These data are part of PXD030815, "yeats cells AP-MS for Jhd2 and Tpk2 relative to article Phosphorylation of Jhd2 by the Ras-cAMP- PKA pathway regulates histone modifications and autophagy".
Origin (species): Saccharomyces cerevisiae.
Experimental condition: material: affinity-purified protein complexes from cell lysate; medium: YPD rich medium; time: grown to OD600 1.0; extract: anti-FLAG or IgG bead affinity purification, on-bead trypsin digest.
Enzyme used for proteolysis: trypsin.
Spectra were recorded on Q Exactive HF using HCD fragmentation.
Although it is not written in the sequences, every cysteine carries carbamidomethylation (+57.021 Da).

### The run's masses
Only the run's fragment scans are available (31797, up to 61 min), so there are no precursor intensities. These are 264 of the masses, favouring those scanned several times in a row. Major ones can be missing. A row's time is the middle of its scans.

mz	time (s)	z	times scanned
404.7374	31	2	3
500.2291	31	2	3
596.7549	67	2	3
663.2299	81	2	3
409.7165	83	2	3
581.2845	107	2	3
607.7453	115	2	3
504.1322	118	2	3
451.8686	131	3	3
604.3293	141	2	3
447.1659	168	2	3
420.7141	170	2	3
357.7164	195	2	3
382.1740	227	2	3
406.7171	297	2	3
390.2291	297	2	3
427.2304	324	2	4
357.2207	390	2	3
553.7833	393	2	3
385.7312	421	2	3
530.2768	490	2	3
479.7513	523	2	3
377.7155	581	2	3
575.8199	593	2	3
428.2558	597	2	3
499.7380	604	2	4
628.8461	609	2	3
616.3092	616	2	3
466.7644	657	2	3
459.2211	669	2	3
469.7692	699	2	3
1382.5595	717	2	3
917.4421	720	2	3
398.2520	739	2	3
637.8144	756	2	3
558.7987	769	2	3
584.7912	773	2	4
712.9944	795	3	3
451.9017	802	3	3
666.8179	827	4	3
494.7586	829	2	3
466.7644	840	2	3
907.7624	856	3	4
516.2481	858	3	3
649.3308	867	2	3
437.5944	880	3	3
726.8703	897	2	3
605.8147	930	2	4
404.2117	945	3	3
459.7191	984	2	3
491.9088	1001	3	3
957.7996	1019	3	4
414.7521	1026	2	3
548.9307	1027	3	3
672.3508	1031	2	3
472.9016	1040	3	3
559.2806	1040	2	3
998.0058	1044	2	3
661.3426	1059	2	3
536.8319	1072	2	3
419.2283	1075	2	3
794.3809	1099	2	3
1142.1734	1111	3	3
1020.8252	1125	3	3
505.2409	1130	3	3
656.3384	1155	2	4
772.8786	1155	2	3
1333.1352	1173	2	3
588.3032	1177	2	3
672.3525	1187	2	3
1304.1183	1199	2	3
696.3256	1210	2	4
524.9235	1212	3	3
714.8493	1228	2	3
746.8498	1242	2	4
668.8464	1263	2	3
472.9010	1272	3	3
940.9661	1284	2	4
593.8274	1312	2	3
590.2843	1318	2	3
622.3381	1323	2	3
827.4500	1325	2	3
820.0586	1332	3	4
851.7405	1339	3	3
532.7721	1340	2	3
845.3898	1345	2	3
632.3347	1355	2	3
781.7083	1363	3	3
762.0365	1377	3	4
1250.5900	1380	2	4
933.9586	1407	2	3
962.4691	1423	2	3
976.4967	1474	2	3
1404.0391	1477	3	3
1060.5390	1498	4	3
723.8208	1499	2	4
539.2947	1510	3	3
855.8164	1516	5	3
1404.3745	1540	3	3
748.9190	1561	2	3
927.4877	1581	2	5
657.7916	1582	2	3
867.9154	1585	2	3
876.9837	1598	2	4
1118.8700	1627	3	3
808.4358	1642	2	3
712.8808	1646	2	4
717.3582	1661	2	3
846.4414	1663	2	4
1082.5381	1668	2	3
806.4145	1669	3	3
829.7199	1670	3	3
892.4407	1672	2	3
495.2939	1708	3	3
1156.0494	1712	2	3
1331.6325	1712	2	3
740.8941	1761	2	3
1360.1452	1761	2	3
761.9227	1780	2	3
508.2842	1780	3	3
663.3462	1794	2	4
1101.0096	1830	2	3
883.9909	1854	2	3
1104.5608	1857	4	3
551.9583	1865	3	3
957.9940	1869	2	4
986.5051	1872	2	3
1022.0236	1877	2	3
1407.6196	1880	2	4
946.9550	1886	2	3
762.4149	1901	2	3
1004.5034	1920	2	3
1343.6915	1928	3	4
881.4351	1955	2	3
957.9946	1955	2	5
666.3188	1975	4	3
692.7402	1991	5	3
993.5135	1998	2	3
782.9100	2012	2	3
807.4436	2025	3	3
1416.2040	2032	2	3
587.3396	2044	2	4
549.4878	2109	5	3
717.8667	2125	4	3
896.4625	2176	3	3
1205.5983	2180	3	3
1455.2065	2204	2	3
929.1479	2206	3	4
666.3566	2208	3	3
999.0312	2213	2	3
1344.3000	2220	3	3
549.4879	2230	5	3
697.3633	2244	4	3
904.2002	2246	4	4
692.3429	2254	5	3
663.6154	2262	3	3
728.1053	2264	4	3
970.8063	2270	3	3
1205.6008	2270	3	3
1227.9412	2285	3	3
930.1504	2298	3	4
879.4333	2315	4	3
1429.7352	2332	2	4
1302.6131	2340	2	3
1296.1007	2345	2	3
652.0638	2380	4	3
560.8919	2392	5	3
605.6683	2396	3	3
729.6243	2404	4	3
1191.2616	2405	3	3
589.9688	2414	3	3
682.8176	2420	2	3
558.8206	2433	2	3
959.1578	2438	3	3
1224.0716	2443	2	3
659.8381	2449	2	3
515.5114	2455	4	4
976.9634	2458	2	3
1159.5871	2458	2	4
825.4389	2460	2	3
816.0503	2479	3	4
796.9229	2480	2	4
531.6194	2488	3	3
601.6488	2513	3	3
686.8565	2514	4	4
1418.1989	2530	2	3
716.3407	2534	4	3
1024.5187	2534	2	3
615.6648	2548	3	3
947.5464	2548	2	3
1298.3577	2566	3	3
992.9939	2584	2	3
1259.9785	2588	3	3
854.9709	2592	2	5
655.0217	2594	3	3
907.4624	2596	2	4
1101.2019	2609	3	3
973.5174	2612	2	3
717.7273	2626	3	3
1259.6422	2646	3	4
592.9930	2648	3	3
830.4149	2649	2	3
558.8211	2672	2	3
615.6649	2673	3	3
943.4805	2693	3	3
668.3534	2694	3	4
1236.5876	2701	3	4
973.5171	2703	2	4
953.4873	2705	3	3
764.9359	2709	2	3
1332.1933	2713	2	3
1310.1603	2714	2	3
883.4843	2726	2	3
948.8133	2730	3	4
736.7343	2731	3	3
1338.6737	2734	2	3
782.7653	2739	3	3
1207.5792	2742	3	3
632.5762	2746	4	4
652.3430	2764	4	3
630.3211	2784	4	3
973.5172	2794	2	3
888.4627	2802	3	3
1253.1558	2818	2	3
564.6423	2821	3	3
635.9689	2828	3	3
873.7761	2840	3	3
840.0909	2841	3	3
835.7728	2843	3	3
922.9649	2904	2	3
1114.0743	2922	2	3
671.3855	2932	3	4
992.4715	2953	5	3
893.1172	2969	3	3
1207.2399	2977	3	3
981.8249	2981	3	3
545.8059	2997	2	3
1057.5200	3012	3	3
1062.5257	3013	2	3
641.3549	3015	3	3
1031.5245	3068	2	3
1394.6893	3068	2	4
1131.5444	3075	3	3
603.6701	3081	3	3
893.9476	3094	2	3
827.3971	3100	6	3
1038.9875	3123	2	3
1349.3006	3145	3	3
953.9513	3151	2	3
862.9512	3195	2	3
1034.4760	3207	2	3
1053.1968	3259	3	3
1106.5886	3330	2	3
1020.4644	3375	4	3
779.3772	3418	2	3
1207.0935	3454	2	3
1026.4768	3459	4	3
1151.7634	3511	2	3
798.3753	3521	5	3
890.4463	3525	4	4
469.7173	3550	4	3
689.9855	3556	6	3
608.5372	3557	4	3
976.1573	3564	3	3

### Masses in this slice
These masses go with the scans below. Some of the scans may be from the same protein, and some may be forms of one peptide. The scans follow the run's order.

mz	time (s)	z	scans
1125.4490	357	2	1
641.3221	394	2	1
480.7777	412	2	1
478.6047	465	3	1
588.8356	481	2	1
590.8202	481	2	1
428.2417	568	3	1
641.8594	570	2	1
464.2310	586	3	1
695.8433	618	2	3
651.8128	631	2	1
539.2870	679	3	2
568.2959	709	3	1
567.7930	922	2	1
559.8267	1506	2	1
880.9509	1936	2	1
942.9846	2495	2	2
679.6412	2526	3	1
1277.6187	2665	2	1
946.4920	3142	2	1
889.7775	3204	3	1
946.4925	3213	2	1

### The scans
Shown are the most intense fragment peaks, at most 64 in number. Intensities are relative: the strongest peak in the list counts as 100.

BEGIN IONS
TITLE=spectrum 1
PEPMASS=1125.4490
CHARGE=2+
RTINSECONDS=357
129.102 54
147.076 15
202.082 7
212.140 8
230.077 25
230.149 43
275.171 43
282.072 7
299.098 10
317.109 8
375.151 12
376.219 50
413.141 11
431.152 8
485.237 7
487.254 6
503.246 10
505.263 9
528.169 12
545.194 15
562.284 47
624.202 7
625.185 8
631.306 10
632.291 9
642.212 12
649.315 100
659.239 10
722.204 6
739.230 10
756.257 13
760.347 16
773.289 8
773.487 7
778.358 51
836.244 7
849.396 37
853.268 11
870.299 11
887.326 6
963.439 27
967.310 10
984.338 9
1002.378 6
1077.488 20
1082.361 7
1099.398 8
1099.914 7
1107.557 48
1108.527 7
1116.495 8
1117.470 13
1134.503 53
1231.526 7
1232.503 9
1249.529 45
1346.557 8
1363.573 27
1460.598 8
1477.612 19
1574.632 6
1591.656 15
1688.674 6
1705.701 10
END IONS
Peak assignments: y1 (147.076); a2 (202.082); internal TK-H2O (212.140); b2 (230.077); internal TK (230.149); y2 (275.171); b3-H2O (299.098); b3 (317.109); internal SGET (375.151); y3 (376.219); b4-H2O (413.141); b4 (431.152); y4-H2O (487.254); y4 (505.263); b5-NH3 (528.169); b5 (545.194); y5 (562.284); y6-H2O (631.306); y6-NH3 (632.291); b6-NH3 (642.212); y6 (649.315); b6 (659.239); b7-NH3 (756.257); y7-H2O (760.347); y7 (778.358); y8 (849.396); b8-NH3 (870.299); b8 (887.326); y9 (963.439); b9-NH3 (984.338); y10 (1077.488); y11-H2O (1116.495); y11-NH3 (1117.470); y11 (1134.503); y12-H2O (1231.526); y12-NH3 (1232.503); y12 (1249.529); y13-NH3 (1346.557); y13 (1363.573); y14-NH3 (1460.598); y14 (1477.612); y15-NH3 (1574.632); y15 (1591.656); y16-NH3 (1688.674); y16 (1705.701)
Likeliest peptide: NDSNNNNNNN(+0.98)GNNAESGETKQ
Confidence: 0.99
Other candidates: none
From: Import motor subunit, mitochondrial (SSC1, P0CS90)

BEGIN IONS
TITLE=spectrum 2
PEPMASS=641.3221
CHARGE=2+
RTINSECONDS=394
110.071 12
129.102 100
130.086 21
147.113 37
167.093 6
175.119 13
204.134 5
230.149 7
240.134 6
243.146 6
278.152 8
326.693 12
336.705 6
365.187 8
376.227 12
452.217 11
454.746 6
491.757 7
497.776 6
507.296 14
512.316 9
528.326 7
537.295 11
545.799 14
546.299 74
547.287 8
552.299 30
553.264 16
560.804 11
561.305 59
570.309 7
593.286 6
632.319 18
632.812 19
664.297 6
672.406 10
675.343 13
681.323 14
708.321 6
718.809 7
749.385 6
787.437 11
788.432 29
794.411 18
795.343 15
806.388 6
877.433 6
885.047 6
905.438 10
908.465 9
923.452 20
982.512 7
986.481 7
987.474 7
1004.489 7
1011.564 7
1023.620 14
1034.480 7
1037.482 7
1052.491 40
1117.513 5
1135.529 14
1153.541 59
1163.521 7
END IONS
Peak assignments: y1-H2O (129.102); y1-NH3 (130.086); y1 (147.113); b2 (230.149); y2 (278.152); y3 (365.187); y4 (452.217); y5 (553.264); p-H2O^2+ (632.319); p-NH3^2+ (632.812); y6-NH3 (664.297); y6 (681.323); y7 (794.411); y8-H2O (905.438); y8 (923.452); b9-H2O (986.481); b9 (1004.489); y9-H2O (1034.480); y9 (1052.491); b10-H2O (1117.513); b10 (1135.529); y10 (1153.541)
Likeliest peptide: KTEELQTSSMK
Confidence: 0.99
Other candidates: none
From: Import motor subunit, mitochondrial (SSC1, P0CS90)

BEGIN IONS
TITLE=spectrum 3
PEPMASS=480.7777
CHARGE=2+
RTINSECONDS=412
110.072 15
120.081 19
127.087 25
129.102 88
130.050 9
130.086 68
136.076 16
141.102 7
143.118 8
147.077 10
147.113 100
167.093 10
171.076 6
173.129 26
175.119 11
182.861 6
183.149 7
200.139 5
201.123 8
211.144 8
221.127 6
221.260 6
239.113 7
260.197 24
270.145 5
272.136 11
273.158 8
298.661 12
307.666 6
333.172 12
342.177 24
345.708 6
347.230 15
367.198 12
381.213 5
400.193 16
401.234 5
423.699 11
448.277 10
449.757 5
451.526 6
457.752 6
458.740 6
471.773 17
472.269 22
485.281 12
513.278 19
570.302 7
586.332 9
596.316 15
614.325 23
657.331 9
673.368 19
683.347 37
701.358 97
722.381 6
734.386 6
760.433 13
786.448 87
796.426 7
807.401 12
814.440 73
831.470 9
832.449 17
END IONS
Peak assignments: y1-H2O (129.102); y1-NH3 (130.086); y1 (147.113); internal SL-CO (173.129); internal SL (201.123); y2 (260.197); b2 (272.136); b5-H2O^2+ (298.661); b5^2+ (307.666); b6-H2O^2+ (342.177); y3 (347.230); b3 (400.193); y4 (448.277); p-H2O^2+ (471.773); p-NH3^2+ (472.269); a4 (485.281); b4 (513.278); a5 (586.332); b5-H2O (596.316); b5 (614.325); b6-H2O (683.347); b6 (701.358); a7 (786.448); b7-H2O (796.426); b7 (814.440)
Likeliest peptide: RDQITSLK
Confidence: 0.99
Other candidates: none
From: Import motor subunit, mitochondrial (SSC1, P0CS90)

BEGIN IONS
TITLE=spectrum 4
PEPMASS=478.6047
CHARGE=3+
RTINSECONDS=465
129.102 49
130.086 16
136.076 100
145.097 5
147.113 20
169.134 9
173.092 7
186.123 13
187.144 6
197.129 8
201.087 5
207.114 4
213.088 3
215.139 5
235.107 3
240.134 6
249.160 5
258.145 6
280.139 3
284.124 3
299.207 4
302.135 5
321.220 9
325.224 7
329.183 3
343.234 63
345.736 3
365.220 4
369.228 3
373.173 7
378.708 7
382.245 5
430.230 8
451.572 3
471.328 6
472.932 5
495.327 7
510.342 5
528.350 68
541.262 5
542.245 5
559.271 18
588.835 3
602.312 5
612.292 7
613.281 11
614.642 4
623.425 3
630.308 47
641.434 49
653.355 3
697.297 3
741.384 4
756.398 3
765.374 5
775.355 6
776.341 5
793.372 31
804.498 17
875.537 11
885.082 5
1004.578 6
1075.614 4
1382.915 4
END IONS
Peak assignments: y1-H2O (129.102); y1-NH3 (130.086); Y immonium (136.076); internal TA-CO (145.097); y1 (147.113); internal PV-CO (169.134); internal TA (173.092); internal GK (186.123); internal PV (197.129); internal AE (201.087); internal AY-CO (207.114); internal AY (235.107); b2-H2O (240.134); b2 (258.145); b5^2+ (280.139); internal ETA-H2O (284.124); internal LGK (299.207); internal ETA (302.135); y6^2+ (321.220); y3-H2O (325.224); y3 (343.234); internal TAEA (373.173); internal GKPV (382.245); b4 (430.230); y4 (471.328); p-NH3^3+ (472.932); y5 (528.350); b5-H2O (541.262); b5-NH3 (542.245); b5 (559.271); y11^2+ (588.835); a6 (602.312); b6-H2O (612.292); b6-NH3 (613.281); b6 (630.308); y6 (641.434); y12^2+ (653.355); a7 (765.374); b7-H2O (775.355); b7-NH3 (776.341); b7 (793.372); y7 (804.498); y8 (875.537); y9 (1004.578); y10 (1075.614)
Likeliest peptide: KETAEAYLGKPVK
Confidence: 0.99
Other candidates: none
From: Import motor subunit, mitochondrial (SSC1, P0CS90)

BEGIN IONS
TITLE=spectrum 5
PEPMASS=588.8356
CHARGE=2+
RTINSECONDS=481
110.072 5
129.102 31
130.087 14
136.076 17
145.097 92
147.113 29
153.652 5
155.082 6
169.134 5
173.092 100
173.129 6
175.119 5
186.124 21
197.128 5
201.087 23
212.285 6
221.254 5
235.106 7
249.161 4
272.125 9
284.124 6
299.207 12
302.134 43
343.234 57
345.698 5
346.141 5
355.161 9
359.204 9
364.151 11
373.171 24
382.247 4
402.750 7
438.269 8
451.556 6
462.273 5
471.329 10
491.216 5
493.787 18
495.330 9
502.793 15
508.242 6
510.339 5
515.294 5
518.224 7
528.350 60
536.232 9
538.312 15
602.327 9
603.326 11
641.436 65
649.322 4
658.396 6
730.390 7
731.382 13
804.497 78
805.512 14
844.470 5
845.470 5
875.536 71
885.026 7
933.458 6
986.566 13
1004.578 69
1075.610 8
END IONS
Against scan 4, this peptide measures about 257.14 Da lighter. The peaks in common include that scan's y3, y4, y5, y6, y7, y8, y9 and y10. Moved by the same mass: scan 4's b4 to 173.092 (b2 here), b5 to 302.134 (b3 here), b6 to 373.171 (b4 here), b7 to 536.232 (b5 here).
Peak assignments: y1-H2O (129.102); y1-NH3 (130.087); Y immonium (136.076); a2 (145.097); y1 (147.113); b2-H2O (155.082); internal PV-CO (169.134); b2 (173.092); internal GK (186.124); internal PV (197.128); internal AE (201.087); internal AY (235.106); internal AEA (272.125); b3-H2O (284.124); internal LGK (299.207); b3 (302.134); y3 (343.234); internal EAY-H2O (346.141); b4-H2O (355.161); internal EAY (364.151); b4 (373.171); internal GKPV (382.247); y7^2+ (402.750); y8^2+ (438.269); internal YLGK (462.273); y4 (471.329); y9-H2O^2+ (493.787); y9^2+ (502.793); a5 (508.242); b5-H2O (518.224); y5 (528.350); b5 (536.232); y10^2+ (538.312); y6 (641.436); b6 (649.322); y7 (804.497); y8 (875.536); y9-H2O (986.566); y9 (1004.578); y10 (1075.610)
Likeliest peptide: TAEAYLGKPVK
Confidence: 0.99
Other candidates: none
From: Import motor subunit, mitochondrial (SSC1, P0CS90)

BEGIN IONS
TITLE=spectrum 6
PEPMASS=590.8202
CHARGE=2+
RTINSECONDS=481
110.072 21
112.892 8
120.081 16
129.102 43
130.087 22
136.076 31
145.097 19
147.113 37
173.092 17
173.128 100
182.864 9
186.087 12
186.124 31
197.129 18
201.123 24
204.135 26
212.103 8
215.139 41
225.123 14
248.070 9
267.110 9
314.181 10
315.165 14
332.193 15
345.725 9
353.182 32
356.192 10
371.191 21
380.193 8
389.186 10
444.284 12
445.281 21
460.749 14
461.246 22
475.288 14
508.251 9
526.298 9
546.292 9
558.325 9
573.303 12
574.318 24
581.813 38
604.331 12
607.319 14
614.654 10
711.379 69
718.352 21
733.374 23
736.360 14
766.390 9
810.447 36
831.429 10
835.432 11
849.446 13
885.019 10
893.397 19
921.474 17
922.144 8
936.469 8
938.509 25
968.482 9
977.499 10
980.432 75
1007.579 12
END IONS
Peak assignments: H immonium (110.072); y1-H2O (129.102); y1-NH3 (130.087); y1 (147.113); internal QG (186.087); y2-H2O (186.124); y2 (204.135); a2 (215.139); b2-H2O (225.123); internal HE (267.110); y3-H2O (314.181); y3-NH3 (315.165); y3 (332.193); b3-H2O (353.182); y6^2+ (356.192); b3 (371.191); internal HEI (380.193); y4 (445.281); y8-H2O^2+ (460.749); y8-NH3^2+ (461.246); internal HEIQ (508.251); y9^2+ (526.298); y5 (574.318); p-H2O^2+ (581.813); b5 (607.319); y6 (711.379); b6-H2O (718.352); b6 (736.360); y7 (810.447); b7-H2O (831.429); b7 (849.446); y8-NH3 (921.474); y8 (938.509); b8 (977.499)
Likeliest peptide: ELQVHEIQGK
Confidence: 0.99
Other candidates: none
From: Protoplast secreted protein 2 (PST2, Q12335)

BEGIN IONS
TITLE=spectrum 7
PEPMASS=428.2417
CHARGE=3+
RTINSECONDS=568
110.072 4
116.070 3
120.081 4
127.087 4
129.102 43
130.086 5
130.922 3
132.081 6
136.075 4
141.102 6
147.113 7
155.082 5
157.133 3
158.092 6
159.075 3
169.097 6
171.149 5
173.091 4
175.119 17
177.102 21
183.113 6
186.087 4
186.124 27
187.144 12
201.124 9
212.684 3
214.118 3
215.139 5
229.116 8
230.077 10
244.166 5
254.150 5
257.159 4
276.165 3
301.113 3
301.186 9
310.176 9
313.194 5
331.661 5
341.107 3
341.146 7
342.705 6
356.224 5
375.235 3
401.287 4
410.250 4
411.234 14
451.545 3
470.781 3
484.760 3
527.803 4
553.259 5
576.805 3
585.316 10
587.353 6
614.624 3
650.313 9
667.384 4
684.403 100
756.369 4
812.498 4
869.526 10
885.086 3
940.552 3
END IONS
Peak assignments: y1-NH3 (158.092); y1 (175.119); a2 (201.124); b2 (229.116); internal AGK (257.159); internal DNA (301.113); y6^2+ (342.705); y3 (401.287); y9^2+ (470.781); y10^2+ (527.803); y11-NH3^2+ (576.805); y11^2+ (585.316); y5 (587.353); y6 (684.403); y7 (812.498); y8 (869.526); y9 (940.552)
Likeliest peptide: IDNAGKPGEILR
Confidence: 0.99
Other candidates: none
From: Transcriptional modulator WTM1 (WTM1, Q12363)

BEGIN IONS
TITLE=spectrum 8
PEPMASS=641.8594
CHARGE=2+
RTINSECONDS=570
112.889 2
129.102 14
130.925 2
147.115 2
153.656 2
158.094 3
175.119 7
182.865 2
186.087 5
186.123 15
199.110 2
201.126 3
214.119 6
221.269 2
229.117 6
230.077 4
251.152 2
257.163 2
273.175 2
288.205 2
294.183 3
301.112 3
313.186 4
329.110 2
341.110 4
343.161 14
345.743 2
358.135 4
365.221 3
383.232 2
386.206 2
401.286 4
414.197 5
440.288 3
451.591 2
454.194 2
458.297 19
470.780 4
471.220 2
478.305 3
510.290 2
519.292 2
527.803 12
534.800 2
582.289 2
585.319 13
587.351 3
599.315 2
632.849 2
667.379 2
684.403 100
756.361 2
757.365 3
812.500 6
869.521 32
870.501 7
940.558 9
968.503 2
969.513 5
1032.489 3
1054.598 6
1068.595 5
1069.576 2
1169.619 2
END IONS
Same neutral mass as scan 7, in a different charge state and at about the same time. Recurring here: that scan's y5, y6, y7, y8, y9, y9^2+, y10^2+ and y11^2+.
Peak assignments: y1-NH3 (158.094); y1 (175.119); internal NA (186.087); internal GK (186.123); a2 (201.126); b2 (229.117); internal DN (230.077); y2 (288.205); internal DNA (301.112); b3 (343.161); internal DNAG (358.135); a4 (386.206); y3 (401.286); b4 (414.197); b5-NH3 (454.194); y9^2+ (470.780); b5 (471.220); internal PGEIL (510.290); y10-NH3^2+ (519.292); y10^2+ (527.803); b6-NH3 (582.289); y11^2+ (585.319); y5 (587.351); b6 (599.315); p-H2O^2+ (632.849); y6-NH3 (667.379); y6 (684.403); y7 (812.500); y8 (869.521); y9 (940.558); y10 (1054.598); y11 (1169.619)
Likeliest peptide: IDNAGKPGEILR
Confidence: 0.99
Other candidates: none
From: Transcriptional modulator WTM1 (WTM1, Q12363)

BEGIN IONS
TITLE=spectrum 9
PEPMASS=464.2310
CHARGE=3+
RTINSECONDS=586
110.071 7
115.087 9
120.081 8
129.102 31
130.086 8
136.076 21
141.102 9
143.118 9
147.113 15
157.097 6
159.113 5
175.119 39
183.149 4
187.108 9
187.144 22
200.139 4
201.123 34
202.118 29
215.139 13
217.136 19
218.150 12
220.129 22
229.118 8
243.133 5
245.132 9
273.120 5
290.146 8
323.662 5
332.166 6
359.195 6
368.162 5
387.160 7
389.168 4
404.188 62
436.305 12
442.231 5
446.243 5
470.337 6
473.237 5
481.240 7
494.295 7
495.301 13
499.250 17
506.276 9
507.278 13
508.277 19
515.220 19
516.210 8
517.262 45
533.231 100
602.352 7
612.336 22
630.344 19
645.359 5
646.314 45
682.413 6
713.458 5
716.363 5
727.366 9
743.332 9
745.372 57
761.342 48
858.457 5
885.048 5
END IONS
Peak assignments: y1 (175.119); internal ID-CO (201.123); internal LE-CO (215.139); internal ID (229.118); internal LE (243.133); y2-NH3 (273.120); y2 (290.146); y5^2+ (323.662); b3 (359.195); y3-NH3 (387.160); internal TETG (389.168); y3 (404.188); b4-H2O (442.231); b5-H2O (499.250); y4-H2O (515.220); b5 (517.262); y4 (533.231); a6 (602.352); b6-H2O (612.336); b6 (630.344); y5 (646.314); b7-H2O (727.366); y6-H2O (743.332); b7 (745.372); y6 (761.342); b8 (858.457)
Likeliest peptide: KTETGIDLENDR
Confidence: 0.99
Other candidates: none
From: Import motor subunit, mitochondrial (SSC1, P0CS90)

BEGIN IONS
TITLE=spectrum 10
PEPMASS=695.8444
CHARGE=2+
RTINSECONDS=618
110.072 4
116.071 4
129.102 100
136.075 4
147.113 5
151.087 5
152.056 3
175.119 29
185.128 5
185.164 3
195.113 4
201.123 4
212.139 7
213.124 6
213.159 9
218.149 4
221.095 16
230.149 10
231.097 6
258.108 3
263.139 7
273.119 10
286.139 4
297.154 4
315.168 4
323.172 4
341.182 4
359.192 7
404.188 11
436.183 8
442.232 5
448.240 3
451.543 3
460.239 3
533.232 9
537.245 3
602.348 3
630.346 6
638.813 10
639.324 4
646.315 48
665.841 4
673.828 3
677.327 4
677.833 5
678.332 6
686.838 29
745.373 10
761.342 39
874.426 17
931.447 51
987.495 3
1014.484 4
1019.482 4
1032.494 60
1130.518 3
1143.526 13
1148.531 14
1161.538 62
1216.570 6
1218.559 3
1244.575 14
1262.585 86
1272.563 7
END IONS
The same neutral mass as scan 9, in a different charge state. Shared peaks include scan 9's b3, b6, b7, y1, y3, y4, y5 and y6.
Peak assignments: y1 (175.119); b2-H2O (212.139); b2-NH3 (213.124); b2 (230.149); internal TE (231.097); y2-NH3 (273.119); internal GID (286.139); b3-H2O (341.182); b3 (359.192); y3 (404.188); b4-H2O (442.232); b4 (460.239); y4 (533.232); a6 (602.348); b6 (630.346); y5 (646.315); p-H2O^2+ (686.838); b7 (745.373); y6 (761.342); y7 (874.426); y8 (931.447); b9 (987.495); y9-H2O (1014.484); y9 (1032.494); y10-H2O (1143.526); y10 (1161.538); b11 (1216.570); y11-H2O (1244.575); y11 (1262.585)
Likeliest peptide: KTETGIDLENDR
Confidence: 0.99
Other candidates: none
From: Import motor subunit, mitochondrial (SSC1, P0CS90)

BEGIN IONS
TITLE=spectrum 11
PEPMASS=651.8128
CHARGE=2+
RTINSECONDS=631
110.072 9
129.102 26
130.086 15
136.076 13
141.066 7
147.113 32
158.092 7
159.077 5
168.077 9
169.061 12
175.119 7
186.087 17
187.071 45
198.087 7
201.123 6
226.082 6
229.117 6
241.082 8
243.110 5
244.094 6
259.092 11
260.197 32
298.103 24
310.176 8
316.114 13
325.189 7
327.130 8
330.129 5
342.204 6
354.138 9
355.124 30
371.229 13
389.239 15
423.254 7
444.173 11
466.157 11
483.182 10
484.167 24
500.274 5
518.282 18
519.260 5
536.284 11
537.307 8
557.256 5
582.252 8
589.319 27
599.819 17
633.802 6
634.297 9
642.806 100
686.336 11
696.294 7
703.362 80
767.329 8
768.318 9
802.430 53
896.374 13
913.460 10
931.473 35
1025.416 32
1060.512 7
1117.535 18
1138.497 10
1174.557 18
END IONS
Peak assignments: y1-H2O (129.102); y1-NH3 (130.086); y1 (147.113); a2 (158.092); internal GE-CO (159.077); b2-H2O (168.077); b2-NH3 (169.061); b2 (186.087); internal GE (187.071); internal EV-CO (201.123); b3-NH3 (226.082); internal EV (229.117); internal EE-H2O (241.082); b3 (243.110); internal GGE (244.094); internal EE (259.092); y2 (260.197); internal GEE-H2O (298.103); internal GEE (316.114); internal AEE (330.129); b4-H2O (354.138); b4-NH3 (355.124); y3-H2O (371.229); y3 (389.239); internal NAEE (444.173); b5-H2O (483.182); b5-NH3 (484.167); y4-H2O (500.274); y4 (518.282); b6-H2O (582.252); y5 (589.319); p-H2O^2+ (642.806); y6-NH3 (686.336); b7-H2O (696.294); y6 (703.362); b8-H2O (767.329); b8-NH3 (768.318); y7 (802.430); b9-H2O (896.374); y8-H2O (913.460); y8 (931.473); b10-H2O (1025.416); y9 (1060.512); y10 (1117.535); b11-H2O (1138.497); y11 (1174.557)
Likeliest peptide: QGGEEVNAEELK
Confidence: 0.99
Other candidates: none
From: Import motor subunit, mitochondrial (SSC1, P0CS90)

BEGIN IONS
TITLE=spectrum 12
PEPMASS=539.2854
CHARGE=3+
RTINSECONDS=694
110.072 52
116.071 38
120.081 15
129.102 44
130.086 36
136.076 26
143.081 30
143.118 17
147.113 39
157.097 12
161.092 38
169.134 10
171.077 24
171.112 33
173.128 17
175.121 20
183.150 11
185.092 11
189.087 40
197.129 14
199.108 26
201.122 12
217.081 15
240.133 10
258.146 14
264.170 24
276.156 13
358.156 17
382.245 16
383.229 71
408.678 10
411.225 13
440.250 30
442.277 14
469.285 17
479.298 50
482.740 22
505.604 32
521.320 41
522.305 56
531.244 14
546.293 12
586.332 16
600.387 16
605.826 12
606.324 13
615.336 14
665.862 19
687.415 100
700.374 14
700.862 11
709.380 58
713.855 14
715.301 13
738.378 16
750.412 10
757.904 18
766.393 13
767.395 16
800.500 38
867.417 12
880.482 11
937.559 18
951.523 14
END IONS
Peak assignments: H immonium (110.072); y1-H2O (129.102); y1-NH3 (130.086); Y immonium (136.076); y1 (147.113); a2 (171.112); b2 (199.108); a3 (258.146); b7^2+ (408.678); y8^2+ (469.285); y13^3+ (505.604); y5 (600.387); y10-H2O^2+ (606.324); y10^2+ (615.336); y11^2+ (665.862); y6 (687.415); y12-H2O^2+ (700.374); y12-NH3^2+ (700.862); y12^2+ (709.380); internal PSTYEH (715.301); y13^2+ (757.904); y7 (800.500); y8 (937.559)
Likeliest peptide: TPSTYEHISSLRPK
Confidence: 0.99
Other candidates: none
From: Transcriptional modulator WTM1 (WTM1, Q12363)

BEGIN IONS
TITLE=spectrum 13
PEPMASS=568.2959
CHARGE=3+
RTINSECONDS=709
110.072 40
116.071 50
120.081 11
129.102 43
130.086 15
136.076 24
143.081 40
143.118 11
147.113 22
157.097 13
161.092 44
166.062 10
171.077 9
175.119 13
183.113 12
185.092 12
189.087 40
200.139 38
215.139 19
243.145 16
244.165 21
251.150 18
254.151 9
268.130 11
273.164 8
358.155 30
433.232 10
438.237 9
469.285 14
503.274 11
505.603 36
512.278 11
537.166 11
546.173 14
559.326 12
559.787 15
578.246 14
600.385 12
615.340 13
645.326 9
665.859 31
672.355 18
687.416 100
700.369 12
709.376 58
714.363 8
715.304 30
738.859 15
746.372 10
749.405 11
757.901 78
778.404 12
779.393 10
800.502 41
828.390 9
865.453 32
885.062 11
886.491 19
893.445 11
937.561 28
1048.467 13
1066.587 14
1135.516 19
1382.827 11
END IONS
Against scan 12, the neutral mass is about 87.03 Da heavier. The peaks in common include scan 12's y7, y8, y8^2+, y10^2+, y11^2+, y12^2+, y13^2+ and y13^3+.
Peak assignments: H immonium (110.072); y1-H2O (129.102); y1-NH3 (130.086); Y immonium (136.076); y1 (147.113); internal PS-CO (157.097); a2 (161.092); b2-H2O (171.077); internal PS (185.092); b2 (189.087); y2 (244.165); internal HI (251.150); b3-H2O (268.130); y8^2+ (469.285); y13^3+ (505.603); internal PSTYE (578.246); y5 (600.385); y10^2+ (615.340); y11^2+ (665.859); y6 (687.416); y12-H2O^2+ (700.369); y12^2+ (709.376); internal PSTYEH (715.304); y13^2+ (757.901); y7 (800.502); y8 (937.561); y9 (1066.587)
Likeliest peptide: STPSTYEHISSLRPK
Confidence: 0.99
Other candidates: none
From: Transcriptional modulator WTM1 (WTM1, Q12363)

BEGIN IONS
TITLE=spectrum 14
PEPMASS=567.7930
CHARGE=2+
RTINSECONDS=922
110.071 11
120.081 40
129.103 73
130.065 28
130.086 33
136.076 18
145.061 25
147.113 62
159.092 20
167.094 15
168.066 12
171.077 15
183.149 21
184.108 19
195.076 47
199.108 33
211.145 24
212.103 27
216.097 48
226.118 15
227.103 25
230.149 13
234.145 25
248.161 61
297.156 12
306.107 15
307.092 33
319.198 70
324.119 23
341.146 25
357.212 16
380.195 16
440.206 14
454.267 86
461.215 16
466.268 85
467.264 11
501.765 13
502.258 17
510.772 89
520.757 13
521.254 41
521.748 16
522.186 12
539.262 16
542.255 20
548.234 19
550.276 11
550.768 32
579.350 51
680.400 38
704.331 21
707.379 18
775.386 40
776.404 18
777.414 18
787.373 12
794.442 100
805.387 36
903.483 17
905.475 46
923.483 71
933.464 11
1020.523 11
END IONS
Peak assignments: F immonium (120.081); y1-H2O (129.103); y1-NH3 (130.086); y1 (147.113); a2 (184.108); b2-NH3 (195.076); internal PE-CO (199.108); b2 (212.103); internal NT (216.097); internal PE (227.103); y2-H2O (230.149); y2 (248.161); y3 (319.198); b3-NH3 (324.119); b3 (341.146); y4 (466.268); y9-H2O^2+ (501.765); y9-NH3^2+ (502.258); y9^2+ (510.772); y5 (579.350); y6 (680.400); y7-NH3 (777.414); y7 (794.442); y8-H2O (905.475); y8 (923.483)
Likeliest peptide: NPENTLFATK
Confidence: 0.99
Other candidates: none
From: Import motor subunit, mitochondrial (SSC1, P0CS90)

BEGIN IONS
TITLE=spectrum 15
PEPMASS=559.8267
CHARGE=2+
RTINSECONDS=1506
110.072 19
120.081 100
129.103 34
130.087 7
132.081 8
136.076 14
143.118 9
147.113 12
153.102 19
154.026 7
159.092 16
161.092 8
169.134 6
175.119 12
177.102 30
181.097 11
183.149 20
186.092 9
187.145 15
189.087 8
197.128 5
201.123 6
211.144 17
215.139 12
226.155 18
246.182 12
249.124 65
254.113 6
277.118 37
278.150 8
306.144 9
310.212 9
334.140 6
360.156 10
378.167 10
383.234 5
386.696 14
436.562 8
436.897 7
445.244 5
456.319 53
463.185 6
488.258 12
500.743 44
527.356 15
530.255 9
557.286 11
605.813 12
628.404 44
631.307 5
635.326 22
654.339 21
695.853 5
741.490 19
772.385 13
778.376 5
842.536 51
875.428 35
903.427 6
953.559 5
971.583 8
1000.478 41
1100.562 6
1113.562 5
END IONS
Peak assignments: F immonium (120.081); y1-H2O (129.103); y1-NH3 (130.087); y1 (147.113); internal PL-CO (183.149); internal TL-CO (187.145); internal TL-H2O (197.128); internal PL (211.144); internal TL (215.139); y2 (246.182); a2 (249.124); b2 (277.118); internal PLV (310.212); b3-H2O (360.156); b3 (378.167); y4 (456.319); y5 (527.356); y6 (628.404); y7 (741.490); y8 (842.536); y9-H2O (953.559); y9 (971.583)
Likeliest peptide: FETLTAPLVK
Confidence: 0.99
Other candidates: none
From: Import motor subunit, mitochondrial (SSC1, P0CS90)

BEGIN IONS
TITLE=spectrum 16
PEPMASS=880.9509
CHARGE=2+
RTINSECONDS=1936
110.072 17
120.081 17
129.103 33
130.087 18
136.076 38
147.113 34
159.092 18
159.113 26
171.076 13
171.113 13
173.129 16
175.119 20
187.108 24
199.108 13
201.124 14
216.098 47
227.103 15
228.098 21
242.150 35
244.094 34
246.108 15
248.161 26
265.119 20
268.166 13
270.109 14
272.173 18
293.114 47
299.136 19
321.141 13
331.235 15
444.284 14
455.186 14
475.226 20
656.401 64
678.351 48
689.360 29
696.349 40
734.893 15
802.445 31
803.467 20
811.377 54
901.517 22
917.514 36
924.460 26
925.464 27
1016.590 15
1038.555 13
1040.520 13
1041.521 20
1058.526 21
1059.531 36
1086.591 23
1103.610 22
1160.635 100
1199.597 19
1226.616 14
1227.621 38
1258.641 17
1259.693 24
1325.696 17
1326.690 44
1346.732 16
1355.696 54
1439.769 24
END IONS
Peak assignments: F immonium (120.081); y1-H2O (129.103); y1-NH3 (130.087); y1 (147.113); a2 (216.098); b2 (244.094); y3 (331.235); y6 (656.401); y7 (803.467); y8 (917.514); y9 (1016.590); y10-NH3 (1086.591); y10 (1103.610); y11 (1160.635); y12 (1259.693); y13 (1346.732)
Likeliest peptide: NEGNSVGSVNFPEVALK
Confidence: 0.90
Other candidates: none
From: D-3-phosphoglycerate dehydrogenase 1 (SER3, P40054)

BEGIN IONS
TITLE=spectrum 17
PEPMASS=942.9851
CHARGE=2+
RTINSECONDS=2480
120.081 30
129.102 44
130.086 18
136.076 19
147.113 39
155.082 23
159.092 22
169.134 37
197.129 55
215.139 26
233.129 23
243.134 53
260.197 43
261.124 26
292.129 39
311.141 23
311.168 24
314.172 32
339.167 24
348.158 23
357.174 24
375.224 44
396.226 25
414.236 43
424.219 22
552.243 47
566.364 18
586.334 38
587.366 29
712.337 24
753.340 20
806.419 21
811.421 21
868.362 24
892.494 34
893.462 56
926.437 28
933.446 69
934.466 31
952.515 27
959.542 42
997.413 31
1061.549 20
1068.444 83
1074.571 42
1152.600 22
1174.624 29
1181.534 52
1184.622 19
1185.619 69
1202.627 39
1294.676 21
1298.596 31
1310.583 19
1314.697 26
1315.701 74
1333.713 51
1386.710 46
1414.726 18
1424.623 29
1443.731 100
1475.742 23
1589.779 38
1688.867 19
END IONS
Peak assignments: y1-H2O (129.102); y1-NH3 (130.086); y1 (147.113); a2 (169.134); b2 (197.129); y2 (260.197); internal LQD (357.174); y3 (375.224); y5 (587.366); b7 (811.421); y16^2+ (893.462); b8 (926.437); p-NH3^2+ (934.466); y9 (959.542); y10 (1074.571); y11-H2O (1184.622); y11-NH3 (1185.619); y11 (1202.627); b12 (1298.596); y12 (1315.701); y13 (1475.742); y14 (1589.779); y15 (1688.867)
Likeliest peptide: VPVNCLQDGSLDLVDLK
Confidence: 0.90
Other candidates: none
From: Glycine dehydrogenase (decarboxylating), mitochondrial (GCV2, P49095)

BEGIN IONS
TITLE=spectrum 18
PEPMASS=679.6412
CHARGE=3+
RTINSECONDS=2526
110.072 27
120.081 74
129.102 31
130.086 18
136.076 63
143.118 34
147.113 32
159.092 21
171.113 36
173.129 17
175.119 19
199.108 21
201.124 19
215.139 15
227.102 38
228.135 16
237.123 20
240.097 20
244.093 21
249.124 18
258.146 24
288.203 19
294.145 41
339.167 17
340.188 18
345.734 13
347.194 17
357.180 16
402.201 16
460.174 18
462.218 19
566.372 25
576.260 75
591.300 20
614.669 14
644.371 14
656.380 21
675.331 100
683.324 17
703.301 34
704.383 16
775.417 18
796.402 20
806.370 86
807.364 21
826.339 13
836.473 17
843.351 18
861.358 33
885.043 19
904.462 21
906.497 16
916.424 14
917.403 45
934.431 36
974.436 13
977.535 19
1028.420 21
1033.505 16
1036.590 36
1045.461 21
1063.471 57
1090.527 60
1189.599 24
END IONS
Peak assignments: y1-H2O (129.102); y1-NH3 (130.086); y1 (147.113); y2-H2O (258.146); internal NEI-H2O (339.167); y3 (347.194); internal NEI (357.180); b5 (402.201); y4 (462.218); y5 (576.260); y6 (675.331); y7 (806.370); b9-H2O (843.351); b9 (861.358); y8-H2O (916.424); y8-NH3 (917.403); y8 (934.431); b10 (974.436); y9-H2O (1045.461); y9 (1063.471)
Likeliest peptide: GSSGLSENEIEQMVNDAEK
Confidence: 0.99
Other candidates: none
From: Import motor subunit, mitochondrial (SSC1, P0CS90)

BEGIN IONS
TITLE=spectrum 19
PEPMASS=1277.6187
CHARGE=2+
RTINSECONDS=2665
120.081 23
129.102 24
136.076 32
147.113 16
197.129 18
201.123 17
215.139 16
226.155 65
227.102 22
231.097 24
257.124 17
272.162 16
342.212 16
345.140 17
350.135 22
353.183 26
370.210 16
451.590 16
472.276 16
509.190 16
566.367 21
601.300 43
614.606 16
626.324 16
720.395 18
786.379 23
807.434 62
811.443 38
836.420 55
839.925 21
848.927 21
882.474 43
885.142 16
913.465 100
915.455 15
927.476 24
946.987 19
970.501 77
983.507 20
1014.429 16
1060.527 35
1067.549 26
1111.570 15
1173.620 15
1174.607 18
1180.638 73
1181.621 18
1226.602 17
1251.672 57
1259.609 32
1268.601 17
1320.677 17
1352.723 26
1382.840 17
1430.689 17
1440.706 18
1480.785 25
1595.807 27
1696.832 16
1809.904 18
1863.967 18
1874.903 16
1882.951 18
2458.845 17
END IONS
Peak assignments: F immonium (120.081); Y immonium (136.076); a5 (342.212); internal TQD (345.140); internal YDA (350.135); b5 (370.210); internal TEYD (509.190); internal PKPDY (601.300); b9 (807.434); b17-H2O^2+ (839.925); b17^2+ (848.927); b19-H2O^2+ (946.987); b10 (970.501); b11 (1067.549); b12 (1180.638); b13 (1251.672); p-H2O^2+ (1268.601); b14 (1352.723); b15 (1480.785); b16 (1595.807); b17 (1696.832)
Likeliest peptide: ALGGAPKPDYPIATQDTLTEYDAF
Confidence: 0.90
Other candidates: none
From: Protoplast secreted protein 2 (PST2, Q12335)

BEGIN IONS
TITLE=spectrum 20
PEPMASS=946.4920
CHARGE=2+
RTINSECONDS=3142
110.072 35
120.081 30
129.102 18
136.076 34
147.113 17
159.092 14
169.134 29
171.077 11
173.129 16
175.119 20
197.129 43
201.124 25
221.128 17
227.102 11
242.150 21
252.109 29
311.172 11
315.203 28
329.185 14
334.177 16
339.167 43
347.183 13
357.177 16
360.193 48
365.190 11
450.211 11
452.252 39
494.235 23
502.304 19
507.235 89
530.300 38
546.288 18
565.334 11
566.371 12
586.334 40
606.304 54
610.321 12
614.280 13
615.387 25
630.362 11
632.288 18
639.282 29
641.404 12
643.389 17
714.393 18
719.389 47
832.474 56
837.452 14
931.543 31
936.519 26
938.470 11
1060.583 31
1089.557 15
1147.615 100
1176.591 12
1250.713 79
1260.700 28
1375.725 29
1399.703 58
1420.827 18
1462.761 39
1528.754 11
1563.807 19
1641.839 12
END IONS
Peak assignments: y1 (175.119); b3 (242.150); b4-H2O (311.172); b4 (329.185); y4 (450.211); y5 (507.235); y6 (606.304); b7-H2O (614.280); b7 (632.288); y7 (719.389); y8 (832.474); y9 (931.543); y10 (1060.583); y11 (1147.615); y12 (1260.700); y13 (1375.725); y14 (1462.761); y15 (1563.807)
Likeliest peptide: AGLSTSDISEVLLVGGMSR
Confidence: 0.99
Other candidates: none
From: Import motor subunit, mitochondrial (SSC1, P0CS90)

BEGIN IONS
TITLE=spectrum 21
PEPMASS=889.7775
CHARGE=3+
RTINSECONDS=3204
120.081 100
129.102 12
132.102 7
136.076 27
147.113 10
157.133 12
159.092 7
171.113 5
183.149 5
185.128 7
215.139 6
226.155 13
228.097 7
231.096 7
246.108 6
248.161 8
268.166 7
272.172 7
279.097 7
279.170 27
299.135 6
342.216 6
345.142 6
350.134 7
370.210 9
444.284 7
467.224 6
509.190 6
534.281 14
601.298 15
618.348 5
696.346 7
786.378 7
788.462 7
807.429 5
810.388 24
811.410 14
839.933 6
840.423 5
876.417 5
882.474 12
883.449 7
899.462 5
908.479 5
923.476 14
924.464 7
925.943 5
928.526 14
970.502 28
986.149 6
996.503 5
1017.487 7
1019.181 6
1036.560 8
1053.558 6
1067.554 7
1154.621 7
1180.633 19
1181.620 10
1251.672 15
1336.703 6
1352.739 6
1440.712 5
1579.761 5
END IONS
Compared with scan 19, the neutral mass is about 113.09 Da heavier. Recurring here: scan 19's b5, b9, b10, b11, b12, b13 and b14.
Peak assignments: F immonium (120.081); y1 (132.102); Y immonium (136.076); a2 (157.133); internal LG (171.113); b2 (185.128); internal TL (215.139); internal PK (226.155); internal TE (231.096); internal DY (279.097); y2 (279.170); a5 (342.216); internal TQD (345.142); internal YDA (350.134); b5 (370.210); internal TEYD (509.190); b11^2+ (534.281); internal PKPDY (601.298); b9 (807.429); b17-H2O^2+ (839.933); b17-NH3^2+ (840.423); b10 (970.502); b11 (1067.554); b12 (1180.633); b13 (1251.672); b14 (1352.739)
Likeliest peptide: ALGGAPKPDYPIATQDTLTEYDAFL
Confidence: 0.90
Other candidates: none
From: Protoplast secreted protein 2 (PST2, Q12335)

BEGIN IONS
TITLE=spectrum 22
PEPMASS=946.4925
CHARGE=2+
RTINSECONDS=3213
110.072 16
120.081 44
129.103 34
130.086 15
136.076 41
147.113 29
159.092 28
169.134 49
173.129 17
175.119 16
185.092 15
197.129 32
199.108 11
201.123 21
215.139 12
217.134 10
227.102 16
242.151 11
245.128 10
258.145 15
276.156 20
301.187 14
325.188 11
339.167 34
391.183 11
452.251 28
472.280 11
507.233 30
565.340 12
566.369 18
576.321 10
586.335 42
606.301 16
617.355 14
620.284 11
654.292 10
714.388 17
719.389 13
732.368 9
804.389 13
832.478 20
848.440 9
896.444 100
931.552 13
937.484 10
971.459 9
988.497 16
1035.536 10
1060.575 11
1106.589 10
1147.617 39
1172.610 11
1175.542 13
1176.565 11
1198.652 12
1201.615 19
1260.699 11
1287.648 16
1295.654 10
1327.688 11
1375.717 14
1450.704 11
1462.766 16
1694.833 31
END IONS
The same precursor as scan 20. The peaks in common include scan 20's y7, y8, y9, y10, y11, y12, y13 and y14.
Peak assignments: y1 (175.119); b3 (242.151); y2-NH3 (245.128); y5 (507.233); y6 (606.301); y7 (719.389); y8 (832.478); y9 (931.552); p-H2O^2+ (937.484); y10 (1060.575); y11 (1147.617); y12 (1260.699); y13 (1375.717); y14 (1462.766)
Likeliest peptide: AGLSTSDISEVLLVGGMSR
Confidence: 0.99
Other candidates: none
From: Import motor subunit, mitochondrial (SSC1, P0CS90)

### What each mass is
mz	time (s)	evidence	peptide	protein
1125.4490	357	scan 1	NDSNNNNNNN(+0.98)GNNAESGETKQ	SSC1
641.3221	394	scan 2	KTEELQTSSMK	SSC1
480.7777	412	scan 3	RDQITSLK	SSC1
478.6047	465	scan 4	KETAEAYLGKPVK	SSC1
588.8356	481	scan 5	TAEAYLGKPVK	SSC1
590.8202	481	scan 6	ELQVHEIQGK	PST2
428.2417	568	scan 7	IDNAGKPGEILR	WTM1
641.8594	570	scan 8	IDNAGKPGEILR	WTM1
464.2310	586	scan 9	KTETGIDLENDR	SSC1
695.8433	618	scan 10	KTETGIDLENDR	SSC1
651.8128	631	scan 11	QGGEEVNAEELK	SSC1
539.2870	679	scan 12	TPSTYEHISSLRPK	WTM1
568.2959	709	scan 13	STPSTYEHISSLRPK	WTM1
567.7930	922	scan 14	NPENTLFATK	SSC1
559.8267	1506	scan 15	FETLTAPLVK	SSC1
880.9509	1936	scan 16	NEGNSVGSVNFPEVALK	SER3
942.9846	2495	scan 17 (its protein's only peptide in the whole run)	VPVNCLQDGSLDLVDLK	GCV2 (rests on one peptide)
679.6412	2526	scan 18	GSSGLSENEIEQMVNDAEK	SSC1
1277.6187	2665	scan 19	ALGGAPKPDYPIATQDTLTEYDAF	PST2
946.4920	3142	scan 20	AGLSTSDISEVLLVGGMSR	SSC1
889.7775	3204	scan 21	ALGGAPKPDYPIATQDTLTEYDAFL	PST2
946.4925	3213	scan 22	AGLSTSDISEVLLVGGMSR	SSC1

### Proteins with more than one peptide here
- Scans 1, 2, 3, 4, 5, 9, 10, 11, 14, 15, 18, 20 and 22: 11 peptides of Import motor subunit, mitochondrial (SSC1, P0CS90). These scans cover residues 89-98, 152-164, 268-279, 328-337, 350-368, 526-544, 589-596, 603-614, 616-626 and 634-654 of its 654 residues.
- Scans 6, 19 and 21: 3 peptides of Protoplast secreted protein 2 (PST2, Q12335). These scans cover residues 49-73 and 180-189 of its 198 residues.
- Scans 7, 8, 12 and 13: 3 peptides of Transcriptional modulator WTM1 (WTM1, Q12363). These scans cover residues 9-23 and 205-216 of its 437 residues.